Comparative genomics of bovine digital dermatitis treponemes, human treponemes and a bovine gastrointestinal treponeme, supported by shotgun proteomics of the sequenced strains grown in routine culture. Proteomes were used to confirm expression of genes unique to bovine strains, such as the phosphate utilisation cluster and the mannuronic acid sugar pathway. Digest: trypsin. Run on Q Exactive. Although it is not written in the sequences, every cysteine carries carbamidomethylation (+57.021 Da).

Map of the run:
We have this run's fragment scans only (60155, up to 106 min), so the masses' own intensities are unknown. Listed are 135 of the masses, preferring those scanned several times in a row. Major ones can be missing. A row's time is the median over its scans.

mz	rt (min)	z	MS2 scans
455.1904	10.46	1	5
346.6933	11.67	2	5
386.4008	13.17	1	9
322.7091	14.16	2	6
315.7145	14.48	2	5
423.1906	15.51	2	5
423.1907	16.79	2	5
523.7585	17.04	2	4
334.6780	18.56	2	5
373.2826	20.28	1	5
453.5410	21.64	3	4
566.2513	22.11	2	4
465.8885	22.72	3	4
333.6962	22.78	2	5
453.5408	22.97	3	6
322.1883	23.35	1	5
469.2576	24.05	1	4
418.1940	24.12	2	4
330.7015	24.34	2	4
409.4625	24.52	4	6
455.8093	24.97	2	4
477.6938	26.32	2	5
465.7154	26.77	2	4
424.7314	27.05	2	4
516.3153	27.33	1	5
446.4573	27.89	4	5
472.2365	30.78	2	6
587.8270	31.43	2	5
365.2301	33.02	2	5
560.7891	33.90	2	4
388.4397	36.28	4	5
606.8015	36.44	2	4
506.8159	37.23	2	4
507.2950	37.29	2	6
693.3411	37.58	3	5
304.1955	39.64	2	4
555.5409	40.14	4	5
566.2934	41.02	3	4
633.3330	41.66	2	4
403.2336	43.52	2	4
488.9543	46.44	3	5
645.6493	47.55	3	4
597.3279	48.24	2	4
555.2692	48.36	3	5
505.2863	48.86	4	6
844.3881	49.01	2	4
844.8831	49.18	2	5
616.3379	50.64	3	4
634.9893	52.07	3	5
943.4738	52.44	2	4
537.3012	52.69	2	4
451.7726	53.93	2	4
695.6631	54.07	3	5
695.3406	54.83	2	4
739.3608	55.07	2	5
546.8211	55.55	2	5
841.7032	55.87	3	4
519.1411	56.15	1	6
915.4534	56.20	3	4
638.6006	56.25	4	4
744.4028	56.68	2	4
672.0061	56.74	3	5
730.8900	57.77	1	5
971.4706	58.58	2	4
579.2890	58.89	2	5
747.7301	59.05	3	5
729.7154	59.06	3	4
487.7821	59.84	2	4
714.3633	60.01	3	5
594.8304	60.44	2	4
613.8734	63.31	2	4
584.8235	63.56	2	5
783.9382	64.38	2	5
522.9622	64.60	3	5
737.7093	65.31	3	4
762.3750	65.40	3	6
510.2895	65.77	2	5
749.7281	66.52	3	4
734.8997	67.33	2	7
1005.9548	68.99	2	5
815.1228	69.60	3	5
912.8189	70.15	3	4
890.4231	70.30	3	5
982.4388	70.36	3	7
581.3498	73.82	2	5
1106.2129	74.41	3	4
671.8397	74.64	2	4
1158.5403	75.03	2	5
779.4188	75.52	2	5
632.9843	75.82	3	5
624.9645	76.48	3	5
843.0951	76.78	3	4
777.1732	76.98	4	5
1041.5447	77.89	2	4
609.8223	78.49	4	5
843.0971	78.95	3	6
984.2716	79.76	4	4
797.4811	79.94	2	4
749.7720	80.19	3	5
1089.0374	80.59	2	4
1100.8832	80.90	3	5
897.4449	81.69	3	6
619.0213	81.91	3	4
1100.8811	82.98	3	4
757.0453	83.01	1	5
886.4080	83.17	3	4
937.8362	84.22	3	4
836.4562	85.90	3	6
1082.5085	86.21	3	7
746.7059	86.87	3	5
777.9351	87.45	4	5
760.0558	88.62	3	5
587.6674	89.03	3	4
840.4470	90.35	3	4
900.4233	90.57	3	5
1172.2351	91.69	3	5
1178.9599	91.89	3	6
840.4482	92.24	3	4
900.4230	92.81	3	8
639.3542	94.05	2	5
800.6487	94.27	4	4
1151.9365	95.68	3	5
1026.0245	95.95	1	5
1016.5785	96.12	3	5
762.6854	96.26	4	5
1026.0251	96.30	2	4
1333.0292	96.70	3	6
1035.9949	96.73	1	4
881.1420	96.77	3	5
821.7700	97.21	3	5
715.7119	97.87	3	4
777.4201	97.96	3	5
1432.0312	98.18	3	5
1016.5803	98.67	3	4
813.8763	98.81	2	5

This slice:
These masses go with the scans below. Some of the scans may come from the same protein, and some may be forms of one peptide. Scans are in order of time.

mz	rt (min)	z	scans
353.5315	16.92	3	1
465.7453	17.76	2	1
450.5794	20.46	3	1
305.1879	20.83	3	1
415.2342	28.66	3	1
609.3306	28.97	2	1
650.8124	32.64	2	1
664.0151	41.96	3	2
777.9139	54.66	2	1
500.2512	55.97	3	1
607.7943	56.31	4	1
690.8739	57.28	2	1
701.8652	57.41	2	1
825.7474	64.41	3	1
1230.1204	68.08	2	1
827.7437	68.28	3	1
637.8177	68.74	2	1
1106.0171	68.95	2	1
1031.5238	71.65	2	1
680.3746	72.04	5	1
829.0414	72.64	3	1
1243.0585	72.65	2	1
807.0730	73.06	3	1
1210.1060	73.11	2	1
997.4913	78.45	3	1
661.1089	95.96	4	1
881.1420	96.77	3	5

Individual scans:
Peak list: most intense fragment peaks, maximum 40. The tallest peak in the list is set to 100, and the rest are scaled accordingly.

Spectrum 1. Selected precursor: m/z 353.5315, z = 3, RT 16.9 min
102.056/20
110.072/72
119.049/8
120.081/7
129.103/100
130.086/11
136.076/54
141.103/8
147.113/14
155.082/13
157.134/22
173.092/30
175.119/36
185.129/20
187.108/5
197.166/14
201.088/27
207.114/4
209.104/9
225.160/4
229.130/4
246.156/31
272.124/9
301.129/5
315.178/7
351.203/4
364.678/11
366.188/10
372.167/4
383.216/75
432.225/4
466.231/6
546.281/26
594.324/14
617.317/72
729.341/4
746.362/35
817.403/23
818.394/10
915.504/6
Peptide: KLAEAYHAR (high)
Source protein: ABC transporter, solute-binding protein (FUT82_11165, A0A0B7GQD9, Treponema phagedenis)
What each peak is: 102.056 is E immonium, 110.072 is H immonium, 136.076 is Y immonium, 157.134 is int(LA-CO), 173.092 is int(AE-CO), 175.119 is y1, 185.129 is int(LA), 201.088 is int(AE), 209.104 is int(HA), 225.160 is b2-NH3, 229.130 is y2-NH3, 246.156 is y2, 272.124 is int(AEA), 301.129 is int(YH), 364.678 is y6-H2O^2+, 366.188 is y3-NH3, 372.167 is int(AYH), 383.216 is y3, 546.281 is y4, 617.317 is y5, 729.341 is y6-NH3, 746.362 is y6, 817.403 is y7

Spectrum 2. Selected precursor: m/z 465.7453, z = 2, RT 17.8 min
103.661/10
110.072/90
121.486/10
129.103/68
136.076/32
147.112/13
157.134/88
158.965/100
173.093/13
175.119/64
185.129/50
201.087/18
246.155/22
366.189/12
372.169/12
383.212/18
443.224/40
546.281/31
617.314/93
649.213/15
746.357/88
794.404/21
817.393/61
Compared with scan 1, the neutral mass is about 128.10 Da lighter. Recurring here: that scan's y1, y2, y3, y4, y5, y6 and y7.
Peptide: LAEAYHAR (high)
Source protein: ABC transporter, solute-binding protein (FUT82_11165, A0A0B7GQD9, Treponema phagedenis)
What each peak is: 110.072 is H immonium, 136.076 is Y immonium, 157.134 is a2, 173.093 is int(AE-CO), 175.119 is y1, 185.129 is b2, 201.087 is int(AE), 246.155 is y2, 366.189 is y3-NH3, 372.169 is int(AYH), 383.212 is y3, 546.281 is y4, 617.314 is y5, 746.357 is y6, 817.393 is y7

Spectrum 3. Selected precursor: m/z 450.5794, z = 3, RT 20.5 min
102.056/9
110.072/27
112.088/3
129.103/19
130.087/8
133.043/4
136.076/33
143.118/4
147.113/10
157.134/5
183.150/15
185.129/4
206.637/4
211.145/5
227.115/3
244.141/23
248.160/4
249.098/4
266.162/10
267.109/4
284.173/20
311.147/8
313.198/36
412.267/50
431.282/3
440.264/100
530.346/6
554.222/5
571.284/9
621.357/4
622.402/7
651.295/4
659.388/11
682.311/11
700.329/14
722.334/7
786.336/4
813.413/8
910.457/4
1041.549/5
Peptide: RSPVPIEGTEHK (high)
Source protein: NADPH-dependent glutamate synthase (sudA, A0A0B7GTF1, Treponema phagedenis)
What each peak is: 102.056 is E immonium, 110.072 is H immonium, 112.088 is R-NH3 immonium, 129.103 is y1-H2O, 130.087 is y1-NH3, 147.113 is y1, 183.150 is int(PI-CO), 211.145 is int(PI), 227.115 is b2-NH3, 244.141 is b2, 249.098 is int(EH-H2O), 266.162 is y2-H2O, 267.109 is int(EH), 284.173 is y2, 313.198 is a3, 412.267 is a4, 440.264 is b4, 571.284 is y5, 700.329 is y6, 813.413 is y7

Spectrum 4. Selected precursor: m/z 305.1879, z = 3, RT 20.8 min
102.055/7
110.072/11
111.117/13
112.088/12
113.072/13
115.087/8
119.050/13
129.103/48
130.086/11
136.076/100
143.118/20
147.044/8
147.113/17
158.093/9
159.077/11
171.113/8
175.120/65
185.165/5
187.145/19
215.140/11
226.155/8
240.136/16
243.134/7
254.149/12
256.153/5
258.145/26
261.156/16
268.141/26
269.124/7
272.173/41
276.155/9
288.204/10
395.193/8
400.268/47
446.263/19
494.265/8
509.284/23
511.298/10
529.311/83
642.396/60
Peptide: LGTLEKPR (high)
Source protein: BCCT family transporter (FUT82_13855, A0A0B7GQH4, Treponema phagedenis)
What each peak is: 102.055 is E immonium, 112.088 is R-NH3 immonium, 143.118 is a2, 158.093 is y1-NH3, 159.077 is int(GT), 171.113 is b2, 175.120 is y1, 187.145 is int(TL-CO), 215.140 is int(TL), 226.155 is int(KP), 240.136 is int(EK-H2O), 243.134 is int(LE), 254.149 is b3-H2O, 256.153 is y4-H2O^2+, 258.145 is int(EK), 272.173 is y2, 400.268 is y3, 511.298 is y4-H2O, 529.311 is y4, 642.396 is y5

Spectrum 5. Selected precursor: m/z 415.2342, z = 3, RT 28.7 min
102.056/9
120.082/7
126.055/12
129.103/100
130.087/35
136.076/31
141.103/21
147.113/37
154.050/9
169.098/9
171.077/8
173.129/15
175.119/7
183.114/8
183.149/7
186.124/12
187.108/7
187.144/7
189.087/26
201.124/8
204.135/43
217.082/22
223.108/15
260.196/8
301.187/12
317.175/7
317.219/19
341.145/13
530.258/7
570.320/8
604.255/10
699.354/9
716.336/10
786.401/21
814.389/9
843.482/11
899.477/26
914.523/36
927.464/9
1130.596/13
Peptide: LSEACRPILGK (high)
Source protein: BCCT family transporter (FUT82_13855, A0A0B7GQH4, Treponema phagedenis)
What each peak is: 102.056 is E immonium, 129.103 is y1-H2O, 130.087 is y1-NH3, 147.113 is y1, 173.129 is a2, 183.114 is b2-H2O, 186.124 is y2-H2O, 187.108 is y2-NH3, 201.124 is b2, 204.135 is y2, 317.219 is y3, 814.389 is b7, 843.482 is y7, 899.477 is a8, 914.523 is y8, 927.464 is b8, 1130.596 is y10

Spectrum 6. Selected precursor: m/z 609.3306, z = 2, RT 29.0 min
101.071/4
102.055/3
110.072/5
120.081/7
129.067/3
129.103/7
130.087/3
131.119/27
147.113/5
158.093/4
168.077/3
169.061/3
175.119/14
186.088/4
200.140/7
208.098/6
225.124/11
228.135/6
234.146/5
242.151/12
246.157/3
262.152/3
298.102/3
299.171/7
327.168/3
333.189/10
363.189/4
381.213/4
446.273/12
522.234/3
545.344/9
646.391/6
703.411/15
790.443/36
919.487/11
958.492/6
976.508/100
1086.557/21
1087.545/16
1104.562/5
Peptide: IQGESGTVISAR (high)
Source protein: ABC transporter, solute-binding protein (FUT82_11165, A0A0B7GQD9, Treponema phagedenis)
What each peak is: 101.071 is Q immonium, 102.055 is E immonium, 158.093 is y1-NH3, 175.119 is y1, 186.088 is int(QG), 225.124 is b2-NH3, 242.151 is b2, 246.157 is y2, 299.171 is b3, 333.189 is y3, 446.273 is y4, 545.344 is y5, 646.391 is y6, 703.411 is y7, 790.443 is y8, 919.487 is y9, 958.492 is y10-H2O, 976.508 is y10, 1086.557 is y11-H2O, 1087.545 is y11-NH3, 1104.562 is y11

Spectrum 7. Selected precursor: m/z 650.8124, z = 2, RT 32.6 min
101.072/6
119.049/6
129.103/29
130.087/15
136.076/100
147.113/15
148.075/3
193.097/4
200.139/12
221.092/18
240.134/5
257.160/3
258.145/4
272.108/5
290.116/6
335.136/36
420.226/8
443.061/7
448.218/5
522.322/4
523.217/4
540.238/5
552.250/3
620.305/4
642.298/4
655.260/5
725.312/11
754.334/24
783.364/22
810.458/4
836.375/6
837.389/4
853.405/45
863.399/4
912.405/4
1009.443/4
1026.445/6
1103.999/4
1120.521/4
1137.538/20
Peptide: YGNIVVDENQK, carrying a sodium ion in place of a proton (+21.982 Da) at an undetermined site (fairly high)
Source protein: NADPH-dependent glutamate synthase (sudA, A0A0B7GTF1, Treponema phagedenis)
What each peak is: 101.072 is Q immonium, 129.103 is y1-H2O, 130.087 is y1-NH3, 136.076 is Y immonium, 147.113 is y1, 193.097 is a2, 221.092 is b2, 257.160 is y2-H2O, 258.145 is y2-NH3, 335.136 is b3, 420.226 is a4, 448.218 is b4, 642.298 is precursor-NH3^2+, 655.260 is y5, 754.334 is y6, 783.364 is b7, 836.375 is y7-NH3, 853.405 is y7, 912.405 is b8, 1026.445 is b9, 1120.521 is y10-NH3, 1137.538 is y10

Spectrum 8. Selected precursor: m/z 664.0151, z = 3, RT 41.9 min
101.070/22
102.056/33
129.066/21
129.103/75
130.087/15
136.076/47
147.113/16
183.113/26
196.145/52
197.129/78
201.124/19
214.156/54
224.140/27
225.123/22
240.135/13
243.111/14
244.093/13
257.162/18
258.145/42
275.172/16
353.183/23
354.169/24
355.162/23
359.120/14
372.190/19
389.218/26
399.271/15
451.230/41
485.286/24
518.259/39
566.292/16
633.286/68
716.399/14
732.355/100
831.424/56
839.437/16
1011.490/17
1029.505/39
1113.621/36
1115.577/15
Peptide: QLEVNKYGNIVVDENQK (high)
Source protein: NADPH-dependent glutamate synthase (sudA, A0A0B7GTF1, Treponema phagedenis)
What each peak is: 101.070 is a1, 102.056 is E immonium, 129.103 is y1-H2O, 130.087 is y1-NH3, 136.076 is Y immonium, 147.113 is y1, 214.156 is a2, 224.140 is b2-H2O, 225.123 is b2-NH3, 243.111 is int(NQ), 244.093 is int(EN), 257.162 is y2-H2O, 258.145 is y2-NH3, 275.172 is y2, 353.183 is b3-H2O, 354.169 is b3-NH3, 359.120 is int(DEN), 372.190 is y3-NH3, 389.218 is y3, 518.259 is y4, 566.292 is b5-H2O, 633.286 is y5, 732.355 is y6, 831.424 is y7, 1029.505 is b9-NH3, 1115.577 is y10

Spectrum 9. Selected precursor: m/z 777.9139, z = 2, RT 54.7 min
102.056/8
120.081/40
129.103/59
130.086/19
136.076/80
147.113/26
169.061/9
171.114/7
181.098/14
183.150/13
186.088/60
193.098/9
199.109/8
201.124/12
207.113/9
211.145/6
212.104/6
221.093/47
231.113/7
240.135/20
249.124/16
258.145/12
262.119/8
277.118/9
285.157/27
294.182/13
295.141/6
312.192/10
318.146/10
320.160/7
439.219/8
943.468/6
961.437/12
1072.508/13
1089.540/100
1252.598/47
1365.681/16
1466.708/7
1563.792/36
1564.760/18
Peptide: ANVINGLAYTVYEK (fairly high)
Source protein: ABC transporter, solute-binding protein (FUT82_11165, A0A0B7GQD9, Treponema phagedenis)
What each peak is: 102.056 is E immonium, 129.103 is y1-H2O, 130.086 is y1-NH3, 136.076 is Y immonium, 147.113 is y1, 169.061 is b2-NH3, 186.088 is b2, 258.145 is y2-H2O, 285.157 is b3, 439.219 is y3
Probable co-eluting peptide: YGVTSFNPTLYPSERDNMLK [z=3] - 221.093 is b2, 320.160 is b3, 1089.540 is y9, 1252.598 is y10, 1365.681 is y11, 1563.792 is y13

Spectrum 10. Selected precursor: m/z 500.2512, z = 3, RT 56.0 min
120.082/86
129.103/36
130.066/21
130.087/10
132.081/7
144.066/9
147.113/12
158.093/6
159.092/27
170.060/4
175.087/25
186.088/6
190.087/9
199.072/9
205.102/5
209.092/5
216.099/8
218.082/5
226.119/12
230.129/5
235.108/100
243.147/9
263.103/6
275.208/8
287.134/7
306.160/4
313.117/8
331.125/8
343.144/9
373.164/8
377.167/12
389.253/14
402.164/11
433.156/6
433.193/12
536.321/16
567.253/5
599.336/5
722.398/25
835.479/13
Peptide: DFDTNALWFNKK (high)
Source protein: ABC transporter, solute-binding protein (FUT82_11165, A0A0B7GQD9, Treponema phagedenis)
What each peak is: 120.082 is F immonium, 129.103 is y1-H2O, 130.087 is y1-NH3, 147.113 is y1, 158.093 is int(NA-CO), 159.092 is W immonium, 186.088 is int(NA), 216.099 is int(TN), 235.108 is a2, 243.147 is int(NK), 263.103 is b2, 275.208 is y2, 287.134 is int(TNA), 313.117 is int(DTN-H2O), 331.125 is int(DTN), 389.253 is y3, 402.164 is int(DTNA), 536.321 is y4, 722.398 is y5, 835.479 is y6

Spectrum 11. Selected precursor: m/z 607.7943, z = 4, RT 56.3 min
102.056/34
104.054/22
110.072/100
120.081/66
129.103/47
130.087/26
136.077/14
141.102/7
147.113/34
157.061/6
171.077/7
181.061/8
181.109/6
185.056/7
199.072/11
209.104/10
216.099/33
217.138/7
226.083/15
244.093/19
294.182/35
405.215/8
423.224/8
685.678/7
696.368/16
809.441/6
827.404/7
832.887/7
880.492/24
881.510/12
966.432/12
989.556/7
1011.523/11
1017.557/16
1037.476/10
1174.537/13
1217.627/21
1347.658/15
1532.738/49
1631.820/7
Peptide: NEMPARLEEIAHAEEEGVEFK (fairly high)
Source protein: NADPH-dependent glutamate synthase (sudA, A0A0B7GTF1, Treponema phagedenis)
What each peak is: 102.056 is E immonium, 104.054 is M immonium, 110.072 is H immonium, 120.081 is F immonium, 129.103 is y1-H2O, 130.087 is y1-NH3, 147.113 is y1, 181.109 is int(AH-CO), 209.104 is int(AH), 216.099 is a2, 226.083 is b2-H2O, 244.093 is b2, 294.182 is y2, 405.215 is y3-H2O, 423.224 is y3, 696.368 is int(PARLEE), 1037.476 is y9, 1174.537 is y10

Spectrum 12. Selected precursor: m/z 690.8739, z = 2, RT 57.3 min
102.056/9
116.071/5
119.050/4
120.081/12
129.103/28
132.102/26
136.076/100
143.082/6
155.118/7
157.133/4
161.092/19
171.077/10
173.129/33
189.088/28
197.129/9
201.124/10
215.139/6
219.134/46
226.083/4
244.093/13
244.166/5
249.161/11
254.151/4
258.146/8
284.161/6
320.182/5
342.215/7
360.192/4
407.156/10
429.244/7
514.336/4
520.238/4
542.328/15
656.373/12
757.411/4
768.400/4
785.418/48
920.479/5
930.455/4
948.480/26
Peptide: KAAASINEYLTSI (high)
Source protein: NADPH-dependent glutamate synthase (sudA, A0A0B7GTF1, Treponema phagedenis)
What each peak is: 102.056 is E immonium, 132.102 is y1, 136.076 is Y immonium, 143.082 is int(AA), 161.092 is int(TS-CO), 171.077 is int(TS-H2O), 189.088 is int(TS), 197.129 is int(LT-H2O), 201.124 is y2-H2O, 215.139 is int(LT), 219.134 is y2, 226.083 is int(NE-H2O), 244.093 is int(NE), 254.151 is b3-NH3, 320.182 is y3, 342.215 is b4, 407.156 is int(NEY), 429.244 is b5, 514.336 is a6, 520.238 is int(INEY), 542.328 is b6, 656.373 is b7, 785.418 is b8, 948.480 is b9

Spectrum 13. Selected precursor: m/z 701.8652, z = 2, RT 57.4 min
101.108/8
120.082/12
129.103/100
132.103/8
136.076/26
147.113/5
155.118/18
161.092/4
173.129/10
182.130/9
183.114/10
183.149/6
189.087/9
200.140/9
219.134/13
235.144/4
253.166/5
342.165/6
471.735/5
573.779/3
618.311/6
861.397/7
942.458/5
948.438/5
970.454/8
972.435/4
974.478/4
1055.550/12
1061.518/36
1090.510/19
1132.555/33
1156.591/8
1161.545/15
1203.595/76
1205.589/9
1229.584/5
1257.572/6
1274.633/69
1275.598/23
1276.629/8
Against scan 12, this peptide measures about 21.98 Da heavier. Shared peaks include scan 12's y1 and y2. Shifted by that mass: that scan's b9 to 970.454.
Peptide: KAAASINEYLTSI and a sodium ion in place of a proton (+21.982 Da), position not fixed by the fragments (fairly high)
Source protein: NADPH-dependent glutamate synthase (sudA, A0A0B7GTF1, Treponema phagedenis)
What each peak is: 101.108 is a1, 132.103 is y1, 136.076 is Y immonium, 161.092 is int(TS-CO), 182.130 is b2-H2O, 183.114 is b2-NH3, 189.087 is int(TS), 200.140 is b2, 219.134 is y2, 253.166 is b3-H2O, 861.397 is y7, 970.454 is b9, 974.478 is y8, 1061.518 is y9, 1132.555 is y10, 1203.595 is y11, 1274.633 is y12

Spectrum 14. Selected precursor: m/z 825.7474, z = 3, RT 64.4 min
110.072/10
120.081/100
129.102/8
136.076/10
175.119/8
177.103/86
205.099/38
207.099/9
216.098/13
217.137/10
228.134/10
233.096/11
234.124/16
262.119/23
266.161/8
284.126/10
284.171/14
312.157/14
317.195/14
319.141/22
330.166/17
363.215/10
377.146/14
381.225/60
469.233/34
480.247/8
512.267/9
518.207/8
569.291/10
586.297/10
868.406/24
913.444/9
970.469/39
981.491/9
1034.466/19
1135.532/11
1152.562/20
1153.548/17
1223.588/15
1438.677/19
Peptide: ADTPLYPADTIAVIGGGNVAM(ox)DAAR (low)
Source protein: NADPH-dependent glutamate synthase (sudA, A0A0B7GTF1, Treponema phagedenis), if the peptide is right
What each peak is: 136.076 is Y immonium, 175.119 is y1, 317.195 is y3, 480.247 is b5-H2O, 586.297 is y6-CH4SO, 913.444 is y10-CH4SO, 970.469 is y11-CH4SO, 1034.466 is y11
Probable co-eluting peptide: GFNFDLTMINTAGNINNQMPHK [z=3] - 205.099 is b2, 284.171 is y2, 319.141 is b3, 381.225 is y3, 512.267 is y4, 868.406 is y7, 981.491 is y8, 1152.562 is y10, 1223.588 is y11, 1438.677 is y13

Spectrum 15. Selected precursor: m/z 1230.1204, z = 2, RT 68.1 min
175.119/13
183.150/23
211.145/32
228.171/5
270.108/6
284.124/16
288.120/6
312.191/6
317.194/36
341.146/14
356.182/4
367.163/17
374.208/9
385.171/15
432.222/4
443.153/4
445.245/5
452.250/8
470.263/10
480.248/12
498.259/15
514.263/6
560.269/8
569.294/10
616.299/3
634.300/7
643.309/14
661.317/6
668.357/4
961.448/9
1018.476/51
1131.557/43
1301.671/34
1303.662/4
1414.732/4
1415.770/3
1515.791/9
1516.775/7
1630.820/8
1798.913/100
Peptide: ADTPLYPADTIAVIGGGNVAMDAAR (high)
Source protein: NADPH-dependent glutamate synthase (sudA, A0A0B7GTF1, Treponema phagedenis)
What each peak is: 175.119 is y1, 183.150 is int(PL-CO), 211.145 is int(PL), 270.108 is b3-H2O, 284.124 is int(PAD), 288.120 is b3, 312.191 is int(TPL), 317.194 is y3, 367.163 is b4-H2O, 374.208 is int(PLY), 385.171 is b4, 432.222 is y4, 445.245 is int(LYPA), 470.263 is a5, 480.248 is b5-H2O, 498.259 is b5, 569.294 is int(PADTIA), 634.300 is y6, 643.309 is b6-H2O, 661.317 is b6, 961.448 is y10, 1018.476 is y11, 1131.557 is y12, 1301.671 is y14, 1414.732 is y15, 1515.791 is y16, 1630.820 is y17, 1798.913 is y19

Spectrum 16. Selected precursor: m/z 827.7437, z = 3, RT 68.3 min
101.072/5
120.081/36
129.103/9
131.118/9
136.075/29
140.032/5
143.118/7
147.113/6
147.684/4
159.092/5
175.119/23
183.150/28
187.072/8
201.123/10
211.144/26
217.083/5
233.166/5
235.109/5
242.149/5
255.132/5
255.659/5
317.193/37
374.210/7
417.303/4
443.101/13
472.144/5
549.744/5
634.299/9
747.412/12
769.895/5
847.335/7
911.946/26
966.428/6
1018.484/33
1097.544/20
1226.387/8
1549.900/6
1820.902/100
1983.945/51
Peptide: ADTPLYPADTIAVIGGGNVAMDAAR with a sodium ion in place of a proton (+21.982 Da) (unlocalised) (low)
Source protein: NADPH-dependent glutamate synthase (sudA, A0A0B7GTF1, Treponema phagedenis), if the peptide is right
What each peak is: 136.075 is Y immonium, 175.119 is y1, 183.150 is int(PL-CO), 187.072 is b2, 211.144 is int(PL), 217.083 is int(DT), 317.193 is y3, 374.210 is int(PLY), 634.299 is y6, 966.428 is b9, 1018.484 is y11, 1097.544 is y22^2+, 1820.902 is y19, 1983.945 is y20

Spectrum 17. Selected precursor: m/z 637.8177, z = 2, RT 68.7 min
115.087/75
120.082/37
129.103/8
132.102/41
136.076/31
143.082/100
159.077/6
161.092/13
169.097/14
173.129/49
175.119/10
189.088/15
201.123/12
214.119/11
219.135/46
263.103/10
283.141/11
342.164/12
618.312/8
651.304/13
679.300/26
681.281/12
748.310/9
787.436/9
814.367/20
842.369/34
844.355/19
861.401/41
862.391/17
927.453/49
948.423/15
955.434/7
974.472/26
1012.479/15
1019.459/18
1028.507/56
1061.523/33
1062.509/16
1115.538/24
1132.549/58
Compared with scan 13, the neutral mass is about 128.10 Da lighter. Shared peaks include scan 13's y1, y2, y7, y8, y9 and y10. Shifted by that mass: that scan's b9 to 842.369 (b8 here).
Peptide: AAASINEYLTSI plus a sodium ion in place of a proton (+21.982 Da), site not determined (fairly high)
Source protein: NADPH-dependent glutamate synthase (sudA, A0A0B7GTF1, Treponema phagedenis)
What each peak is: 115.087 is a2, 132.102 is y1, 136.076 is Y immonium, 143.082 is b2, 159.077 is int(AS), 161.092 is int(TS-CO), 189.088 is int(TS), 201.123 is y2-H2O, 214.119 is b3, 219.135 is y2, 283.141 is b4-H2O, 679.300 is b7, 842.369 is b8, 861.401 is y7, 927.453 is a9, 955.434 is b9, 974.472 is y8, 1061.523 is y9, 1115.538 is y10-NH3, 1132.549 is y10

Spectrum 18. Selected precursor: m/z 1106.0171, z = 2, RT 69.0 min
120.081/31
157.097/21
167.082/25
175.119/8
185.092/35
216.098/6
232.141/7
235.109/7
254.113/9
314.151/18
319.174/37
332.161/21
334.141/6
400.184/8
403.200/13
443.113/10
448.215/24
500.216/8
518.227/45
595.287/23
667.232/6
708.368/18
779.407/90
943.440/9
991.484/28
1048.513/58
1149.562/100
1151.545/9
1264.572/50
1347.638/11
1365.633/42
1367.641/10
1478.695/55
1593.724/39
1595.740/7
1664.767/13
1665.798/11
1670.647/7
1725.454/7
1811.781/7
Peptide: GASPSFADLTDTGPDALFESGR (high)
Source protein: ABC transporter, solute-binding protein (FUT82_11165, A0A0B7GQD9, Treponema phagedenis)
What each peak is: 120.081 is F immonium, 157.097 is int(SP-CO), 167.082 is int(SP-H2O), 175.119 is y1, 185.092 is int(SP), 216.098 is b3, 232.141 is y2, 235.109 is int(SF), 314.151 is int(PSF-H2O), 319.174 is y3, 332.161 is int(PSF), 334.141 is int(FAD), 400.184 is b5, 403.200 is int(PSFA), 448.215 is y4, 518.227 is int(PSFAD), 595.287 is y5, 708.368 is y6, 779.407 is y7, 991.484 is y9, 1048.513 is y10, 1149.562 is y11, 1264.572 is y12, 1347.638 is y13-H2O, 1365.633 is y13, 1478.695 is y14, 1593.724 is y15, 1664.767 is y16

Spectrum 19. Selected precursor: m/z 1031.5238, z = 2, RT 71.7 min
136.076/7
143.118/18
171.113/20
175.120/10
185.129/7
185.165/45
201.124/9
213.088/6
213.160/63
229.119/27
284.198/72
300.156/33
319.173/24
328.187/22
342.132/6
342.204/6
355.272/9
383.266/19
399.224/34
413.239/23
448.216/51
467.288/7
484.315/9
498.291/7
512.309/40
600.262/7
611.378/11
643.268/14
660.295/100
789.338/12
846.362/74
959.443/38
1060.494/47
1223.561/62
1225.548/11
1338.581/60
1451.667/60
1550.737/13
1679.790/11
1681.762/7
Peptide: VIAVEVLDYTLGEPDESGR (high)
Source protein: NADPH-dependent glutamate synthase (sudA, A0A0B7GTF1, Treponema phagedenis)
What each peak is: 136.076 is Y immonium, 143.118 is int(AV-CO), 171.113 is int(AV), 175.120 is y1, 185.129 is int(IA), 185.165 is a2, 201.124 is int(VE-CO), 213.088 is int(PD), 213.160 is b2, 229.119 is int(VE), 284.198 is b3, 300.156 is int(AVE), 319.173 is y3, 328.187 is int(VEV), 342.132 is int(EPD), 342.204 is int(EVL), 355.272 is a4, 383.266 is b4, 399.224 is int(AVEV), 413.239 is int(IAVE), 448.216 is y4, 484.315 is a5, 512.309 is b5, 611.378 is b6, 643.268 is y6-NH3, 660.295 is y6, 789.338 is y7, 846.362 is y8, 959.443 is y9, 1060.494 is y10, 1223.561 is y11, 1338.581 is y12, 1451.667 is y13, 1550.737 is y14, 1679.790 is y15

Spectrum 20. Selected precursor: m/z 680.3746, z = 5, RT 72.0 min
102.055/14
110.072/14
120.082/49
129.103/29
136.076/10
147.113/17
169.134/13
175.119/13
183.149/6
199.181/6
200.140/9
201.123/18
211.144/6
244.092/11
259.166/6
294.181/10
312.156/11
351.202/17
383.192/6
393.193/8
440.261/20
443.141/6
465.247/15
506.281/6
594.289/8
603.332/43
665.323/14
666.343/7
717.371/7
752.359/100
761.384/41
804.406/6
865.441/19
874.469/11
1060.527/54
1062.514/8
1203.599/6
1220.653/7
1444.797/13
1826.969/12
Peptide: RSPVPIEGTEHKIPVDAIIVALGNSSNPLMSR (fairly high)
Source protein: NADPH-dependent glutamate synthase (sudA, A0A0B7GTF1, Treponema phagedenis)
What each peak is: 102.055 is E immonium, 110.072 is H immonium, 175.119 is y1, 312.156 is int(PVD), 383.192 is int(PVDA), 393.193 is y3, 440.261 is b4, 506.281 is y4, 603.332 is y5, 717.371 is y6, 804.406 is y7, 1062.514 is y10, 1203.599 is b11, 1444.797 is b13, 1826.969 is b17
Probable co-eluting peptide: KLFENEIADLISAENGFK [z=3] - 147.113 is y1, 294.181 is y2, 351.202 is y3, 465.247 is y4, 594.289 is y5, 665.323 is y6, 752.359 is y7, 761.384 is b6, 865.441 is y8, 874.469 is b7

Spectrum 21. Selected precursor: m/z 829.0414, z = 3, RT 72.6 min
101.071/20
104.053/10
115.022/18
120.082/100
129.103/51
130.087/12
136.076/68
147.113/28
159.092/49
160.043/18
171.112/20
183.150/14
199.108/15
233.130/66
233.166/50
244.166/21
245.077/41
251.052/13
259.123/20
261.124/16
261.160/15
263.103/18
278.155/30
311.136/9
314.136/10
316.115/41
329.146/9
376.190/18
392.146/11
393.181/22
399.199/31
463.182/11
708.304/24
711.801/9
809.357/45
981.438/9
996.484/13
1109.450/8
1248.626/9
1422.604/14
Peptide: LFDEAQVPYPTDNWTWEDMK (fairly high)
Source protein: ABC transporter, solute-binding protein (FUT82_11165, A0A0B7GQD9, Treponema phagedenis)
What each peak is: 101.071 is Q immonium, 104.053 is M immonium, 120.082 is F immonium, 129.103 is y1-H2O, 130.087 is y1-NH3, 136.076 is Y immonium, 147.113 is y1, 159.092 is W immonium, 171.112 is int(PT-CO), 199.108 is int(PT), 233.166 is a2, 245.077 is int(DE), 261.124 is y2-NH3, 261.160 is b2, 263.103 is int(FD), 278.155 is y2, 311.136 is int(EAQ-H2O), 314.136 is int(PTD), 316.115 is int(DEA), 329.146 is int(EAQ), 376.190 is b3, 392.146 is int(FDE), 393.181 is y3, 463.182 is int(FDEA), 708.304 is y5, 711.801 is y11^2+, 809.357 is y6, 1422.604 is y11

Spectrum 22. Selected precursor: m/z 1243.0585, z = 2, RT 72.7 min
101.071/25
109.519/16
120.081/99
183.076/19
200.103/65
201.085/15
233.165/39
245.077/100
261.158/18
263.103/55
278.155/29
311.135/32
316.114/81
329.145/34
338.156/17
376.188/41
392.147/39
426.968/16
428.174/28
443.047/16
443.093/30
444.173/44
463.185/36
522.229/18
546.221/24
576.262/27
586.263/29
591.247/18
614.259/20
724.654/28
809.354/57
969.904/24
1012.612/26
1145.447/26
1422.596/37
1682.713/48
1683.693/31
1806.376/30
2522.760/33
Same neutral mass as scan 21, in a different charge state and at about the same time. Shared peaks include that scan's b2, b3, y2, y6 and y11.
Peptide: LFDEAQVPYPTDNWTWEDMK (fairly high)
Source protein: ABC transporter, solute-binding protein (FUT82_11165, A0A0B7GQD9, Treponema phagedenis)
What each peak is: 101.071 is Q immonium, 120.081 is F immonium, 233.165 is a2, 261.158 is b2, 278.155 is y2, 311.135 is int(EAQ-H2O), 316.114 is int(DEA), 329.145 is int(EAQ), 376.188 is b3, 392.147 is int(FDE), 444.173 is int(DEAQ), 463.185 is int(FDEA), 522.229 is y4, 576.262 is b5, 614.259 is int(PTDNW), 809.354 is y6, 1422.596 is y11, 1682.713 is y13

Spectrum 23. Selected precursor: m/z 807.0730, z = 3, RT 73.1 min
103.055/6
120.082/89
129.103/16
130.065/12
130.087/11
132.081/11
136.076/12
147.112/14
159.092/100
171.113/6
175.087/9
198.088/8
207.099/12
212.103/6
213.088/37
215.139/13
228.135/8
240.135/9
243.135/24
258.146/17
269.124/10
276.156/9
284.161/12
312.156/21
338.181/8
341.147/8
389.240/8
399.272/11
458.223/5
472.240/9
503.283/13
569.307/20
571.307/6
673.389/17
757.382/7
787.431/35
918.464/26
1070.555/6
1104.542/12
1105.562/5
Peptide: LEASAVGGTAPDVFWMNGLNIEK (high)
Source protein: ABC transporter, solute-binding protein (FUT82_11165, A0A0B7GQD9, Treponema phagedenis)
What each peak is: 120.082 is F immonium, 129.103 is y1-H2O, 130.087 is y1-NH3, 147.112 is y1, 159.092 is W immonium, 171.113 is int(AV), 213.088 is int(PD), 215.139 is a2, 228.135 is int(LN), 243.135 is b2, 258.146 is y2-H2O, 276.156 is y2, 312.156 is int(PDV), 389.240 is y3, 472.240 is b5, 503.283 is y4, 571.307 is b6, 673.389 is y6, 787.431 is y7, 918.464 is y8, 1104.542 is y9

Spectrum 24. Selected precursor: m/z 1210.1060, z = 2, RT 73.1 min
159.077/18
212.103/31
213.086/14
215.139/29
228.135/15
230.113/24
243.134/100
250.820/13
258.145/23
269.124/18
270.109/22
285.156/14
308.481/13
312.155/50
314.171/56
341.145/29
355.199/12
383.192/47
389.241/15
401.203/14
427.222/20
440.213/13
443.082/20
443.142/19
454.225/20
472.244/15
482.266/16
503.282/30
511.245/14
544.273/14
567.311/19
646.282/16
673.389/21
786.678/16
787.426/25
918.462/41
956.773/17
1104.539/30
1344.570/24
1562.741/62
Same neutral mass as scan 23, in a different charge state and at about the same time. Shared peaks include that scan's b2, b5, y3, y4, y6, y7, y8 and y9.
Peptide: LEASAVGGTAPDVFWMNGLNIEK (high)
Source protein: ABC transporter, solute-binding protein (FUT82_11165, A0A0B7GQD9, Treponema phagedenis)
What each peak is: 159.077 is int(AS), 212.103 is int(ASA-H2O), 213.086 is int(PD), 215.139 is a2, 228.135 is int(LN), 230.113 is int(ASA), 243.134 is b2, 258.145 is y2-H2O, 285.156 is int(NGL), 312.155 is int(PDV), 314.171 is b3, 383.192 is b4-H2O, 389.241 is y3, 401.203 is b4, 454.225 is b5-H2O, 472.244 is b5, 503.282 is y4, 673.389 is y6, 787.426 is y7, 918.462 is y8, 1104.539 is y9, 1562.741 is y13

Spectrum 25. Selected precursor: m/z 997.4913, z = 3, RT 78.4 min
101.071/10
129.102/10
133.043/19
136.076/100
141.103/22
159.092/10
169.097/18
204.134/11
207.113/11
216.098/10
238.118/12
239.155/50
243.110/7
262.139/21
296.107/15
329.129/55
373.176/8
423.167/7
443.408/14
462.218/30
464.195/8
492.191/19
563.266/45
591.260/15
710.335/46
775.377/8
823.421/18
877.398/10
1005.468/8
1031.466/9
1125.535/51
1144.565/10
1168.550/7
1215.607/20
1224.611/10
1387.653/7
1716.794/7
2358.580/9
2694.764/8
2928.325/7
Peptide: AYTNQADLATLLPACYVSSQLFTAEDK (fairly high)
Source protein: ABC transporter, solute-binding protein (FUT82_11165, A0A0B7GQD9, Treponema phagedenis)
What each peak is: 101.071 is Q immonium, 129.102 is y1-H2O, 133.043 is C(cam) immonium, 136.076 is Y immonium, 141.103 is int(PA-CO), 169.097 is int(PA), 207.113 is a2, 216.098 is int(TN), 243.110 is int(NQ), 262.139 is y2, 329.129 is int(PAC), 373.176 is y3-H2O, 423.167 is int(CYV), 462.218 is y4, 492.191 is int(PACY), 563.266 is y5, 591.260 is int(PACYV), 710.335 is y6, 823.421 is y7, 877.398 is b8, 1031.466 is b10-H2O, 1125.535 is y10, 1144.565 is b11-H2O, 1224.611 is y11, 1387.653 is y12

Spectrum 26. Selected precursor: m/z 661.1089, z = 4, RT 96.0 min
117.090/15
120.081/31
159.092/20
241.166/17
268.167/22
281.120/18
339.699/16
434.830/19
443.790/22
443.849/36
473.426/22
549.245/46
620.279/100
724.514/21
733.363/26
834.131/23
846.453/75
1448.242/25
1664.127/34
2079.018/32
Peptide: TSLPAVWAGGDIVLGASTVILAMGEGR (low)
Source protein: NADPH-dependent glutamate synthase (sudA, A0A0B7GTF1, Treponema phagedenis), if the peptide is right
What each peak is: 159.092 is W immonium, 268.167 is int(PAV), 549.245 is y5, 620.279 is y6, 733.363 is y7, 846.453 is y8

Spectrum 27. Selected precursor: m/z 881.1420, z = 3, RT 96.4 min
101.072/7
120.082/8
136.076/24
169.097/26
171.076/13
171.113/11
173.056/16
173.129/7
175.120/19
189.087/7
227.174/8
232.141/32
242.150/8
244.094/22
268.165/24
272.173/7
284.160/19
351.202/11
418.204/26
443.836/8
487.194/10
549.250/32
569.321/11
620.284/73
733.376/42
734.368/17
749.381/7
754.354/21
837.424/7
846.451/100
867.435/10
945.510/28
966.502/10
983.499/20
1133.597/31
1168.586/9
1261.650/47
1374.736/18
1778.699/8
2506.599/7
Peptide: TSLPAVWAGGDIVLGASTVILAMGEGR (high)
Source protein: NADPH-dependent glutamate synthase (sudA, A0A0B7GTF1, Treponema phagedenis)
What each peak is: 169.097 is int(PA), 171.076 is b2-H2O, 171.113 is int(AV), 173.056 is int(GD), 175.120 is y1, 189.087 is b2, 227.174 is int(IL), 232.141 is y2, 242.150 is int(LGA), 244.094 is int(GEG), 268.165 is int(PAV), 284.160 is b3-H2O, 418.204 is y4, 549.250 is y5, 569.321 is b6, 620.284 is y6, 733.376 is y7, 846.451 is y8, 945.510 is y9, 1133.597 is y11, 1168.586 is b12, 1261.650 is y13, 1374.736 is y14

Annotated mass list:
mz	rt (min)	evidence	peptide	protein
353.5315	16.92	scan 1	KLAEAYHAR	ABC transporter, solute-binding protein (A0A0B7GQD9)
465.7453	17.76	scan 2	LAEAYHAR	ABC transporter, solute-binding protein (A0A0B7GQD9)
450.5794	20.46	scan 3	RSPVPIEGTEHK	sudA
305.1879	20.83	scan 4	LGTLEKPR	BCCT family transporter (A0A0B7GQH4)
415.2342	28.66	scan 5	LSEACRPILGK	BCCT family transporter (A0A0B7GQH4)
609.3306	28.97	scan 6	IQGESGTVISAR	ABC transporter, solute-binding protein (A0A0B7GQD9)
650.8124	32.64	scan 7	YGNIVVDENQK plus a sodium ion in place of a proton (+21.982 Da), site not determined	sudA
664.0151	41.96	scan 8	QLEVNKYGNIVVDENQK	sudA
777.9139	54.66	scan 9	ANVINGLAYTVYEK	ABC transporter, solute-binding protein (A0A0B7GQD9)
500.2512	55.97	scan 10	DFDTNALWFNKK	ABC transporter, solute-binding protein (A0A0B7GQD9)
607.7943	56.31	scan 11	NEMPARLEEIAHAEEEGVEFK	sudA
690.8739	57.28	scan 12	KAAASINEYLTSI	sudA
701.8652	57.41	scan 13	KAAASINEYLTSI and a sodium ion in place of a proton (+21.982 Da), position not fixed by the fragments	sudA
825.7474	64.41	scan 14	ADTPLYPADTIAVIGGGNVAM(ox)DAAR (uncertain)	sudA, if the peptide is right
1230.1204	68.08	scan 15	ADTPLYPADTIAVIGGGNVAMDAAR	sudA
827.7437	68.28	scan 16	ADTPLYPADTIAVIGGGNVAMDAAR, carrying a sodium ion in place of a proton (+21.982 Da) at an undetermined site (only a guess)	sudA, if the peptide is right
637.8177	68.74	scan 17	AAASINEYLTSI with a sodium ion in place of a proton (+21.982 Da) (unlocalised)	sudA
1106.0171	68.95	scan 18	GASPSFADLTDTGPDALFESGR	ABC transporter, solute-binding protein (A0A0B7GQD9)
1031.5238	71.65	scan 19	VIAVEVLDYTLGEPDESGR	sudA
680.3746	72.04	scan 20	RSPVPIEGTEHKIPVDAIIVALGNSSNPLMSR	sudA
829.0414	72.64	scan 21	LFDEAQVPYPTDNWTWEDMK	ABC transporter, solute-binding protein (A0A0B7GQD9)
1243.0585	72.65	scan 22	LFDEAQVPYPTDNWTWEDMK	ABC transporter, solute-binding protein (A0A0B7GQD9)
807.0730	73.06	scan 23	LEASAVGGTAPDVFWMNGLNIEK	ABC transporter, solute-binding protein (A0A0B7GQD9)
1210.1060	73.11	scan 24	LEASAVGGTAPDVFWMNGLNIEK	ABC transporter, solute-binding protein (A0A0B7GQD9)
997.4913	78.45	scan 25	AYTNQADLATLLPACYVSSQLFTAEDK	ABC transporter, solute-binding protein (A0A0B7GQD9)
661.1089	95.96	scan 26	TSLPAVWAGGDIVLGASTVILAMGEGR (uncertain)	sudA, if the peptide is right
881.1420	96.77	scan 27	TSLPAVWAGGDIVLGASTVILAMGEGR	sudA

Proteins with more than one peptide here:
- Scans 1, 2, 6, 9, 10, 18, 21, 22, 23, 24 and 25: 9 peptides of ABC transporter, solute-binding protein (FUT82_11165, A0A0B7GQD9, Treponema phagedenis). These scans cover residues 70-78, 100-122, 166-197, 263-284, 320-333, 355-366 and 384-410 of its 439 residues.
- Scans 3, 7, 8, 11, 12, 13, 15, 17, 19, 20 and 27: 10 peptides of NADPH-dependent glutamate synthase (sudA, A0A0B7GTF1, Treponema phagedenis). These scans cover residues 311-335, 354-374, 390-440 and 444-500 of its 500 residues. Scans 14, 16 and 26 may belong here too.
- Scans 4 and 5: 2 peptides of BCCT family transporter (FUT82_13855, A0A0B7GQH4, Treponema phagedenis). These scans cover residues 81-88 and 175-185 of its 519 residues.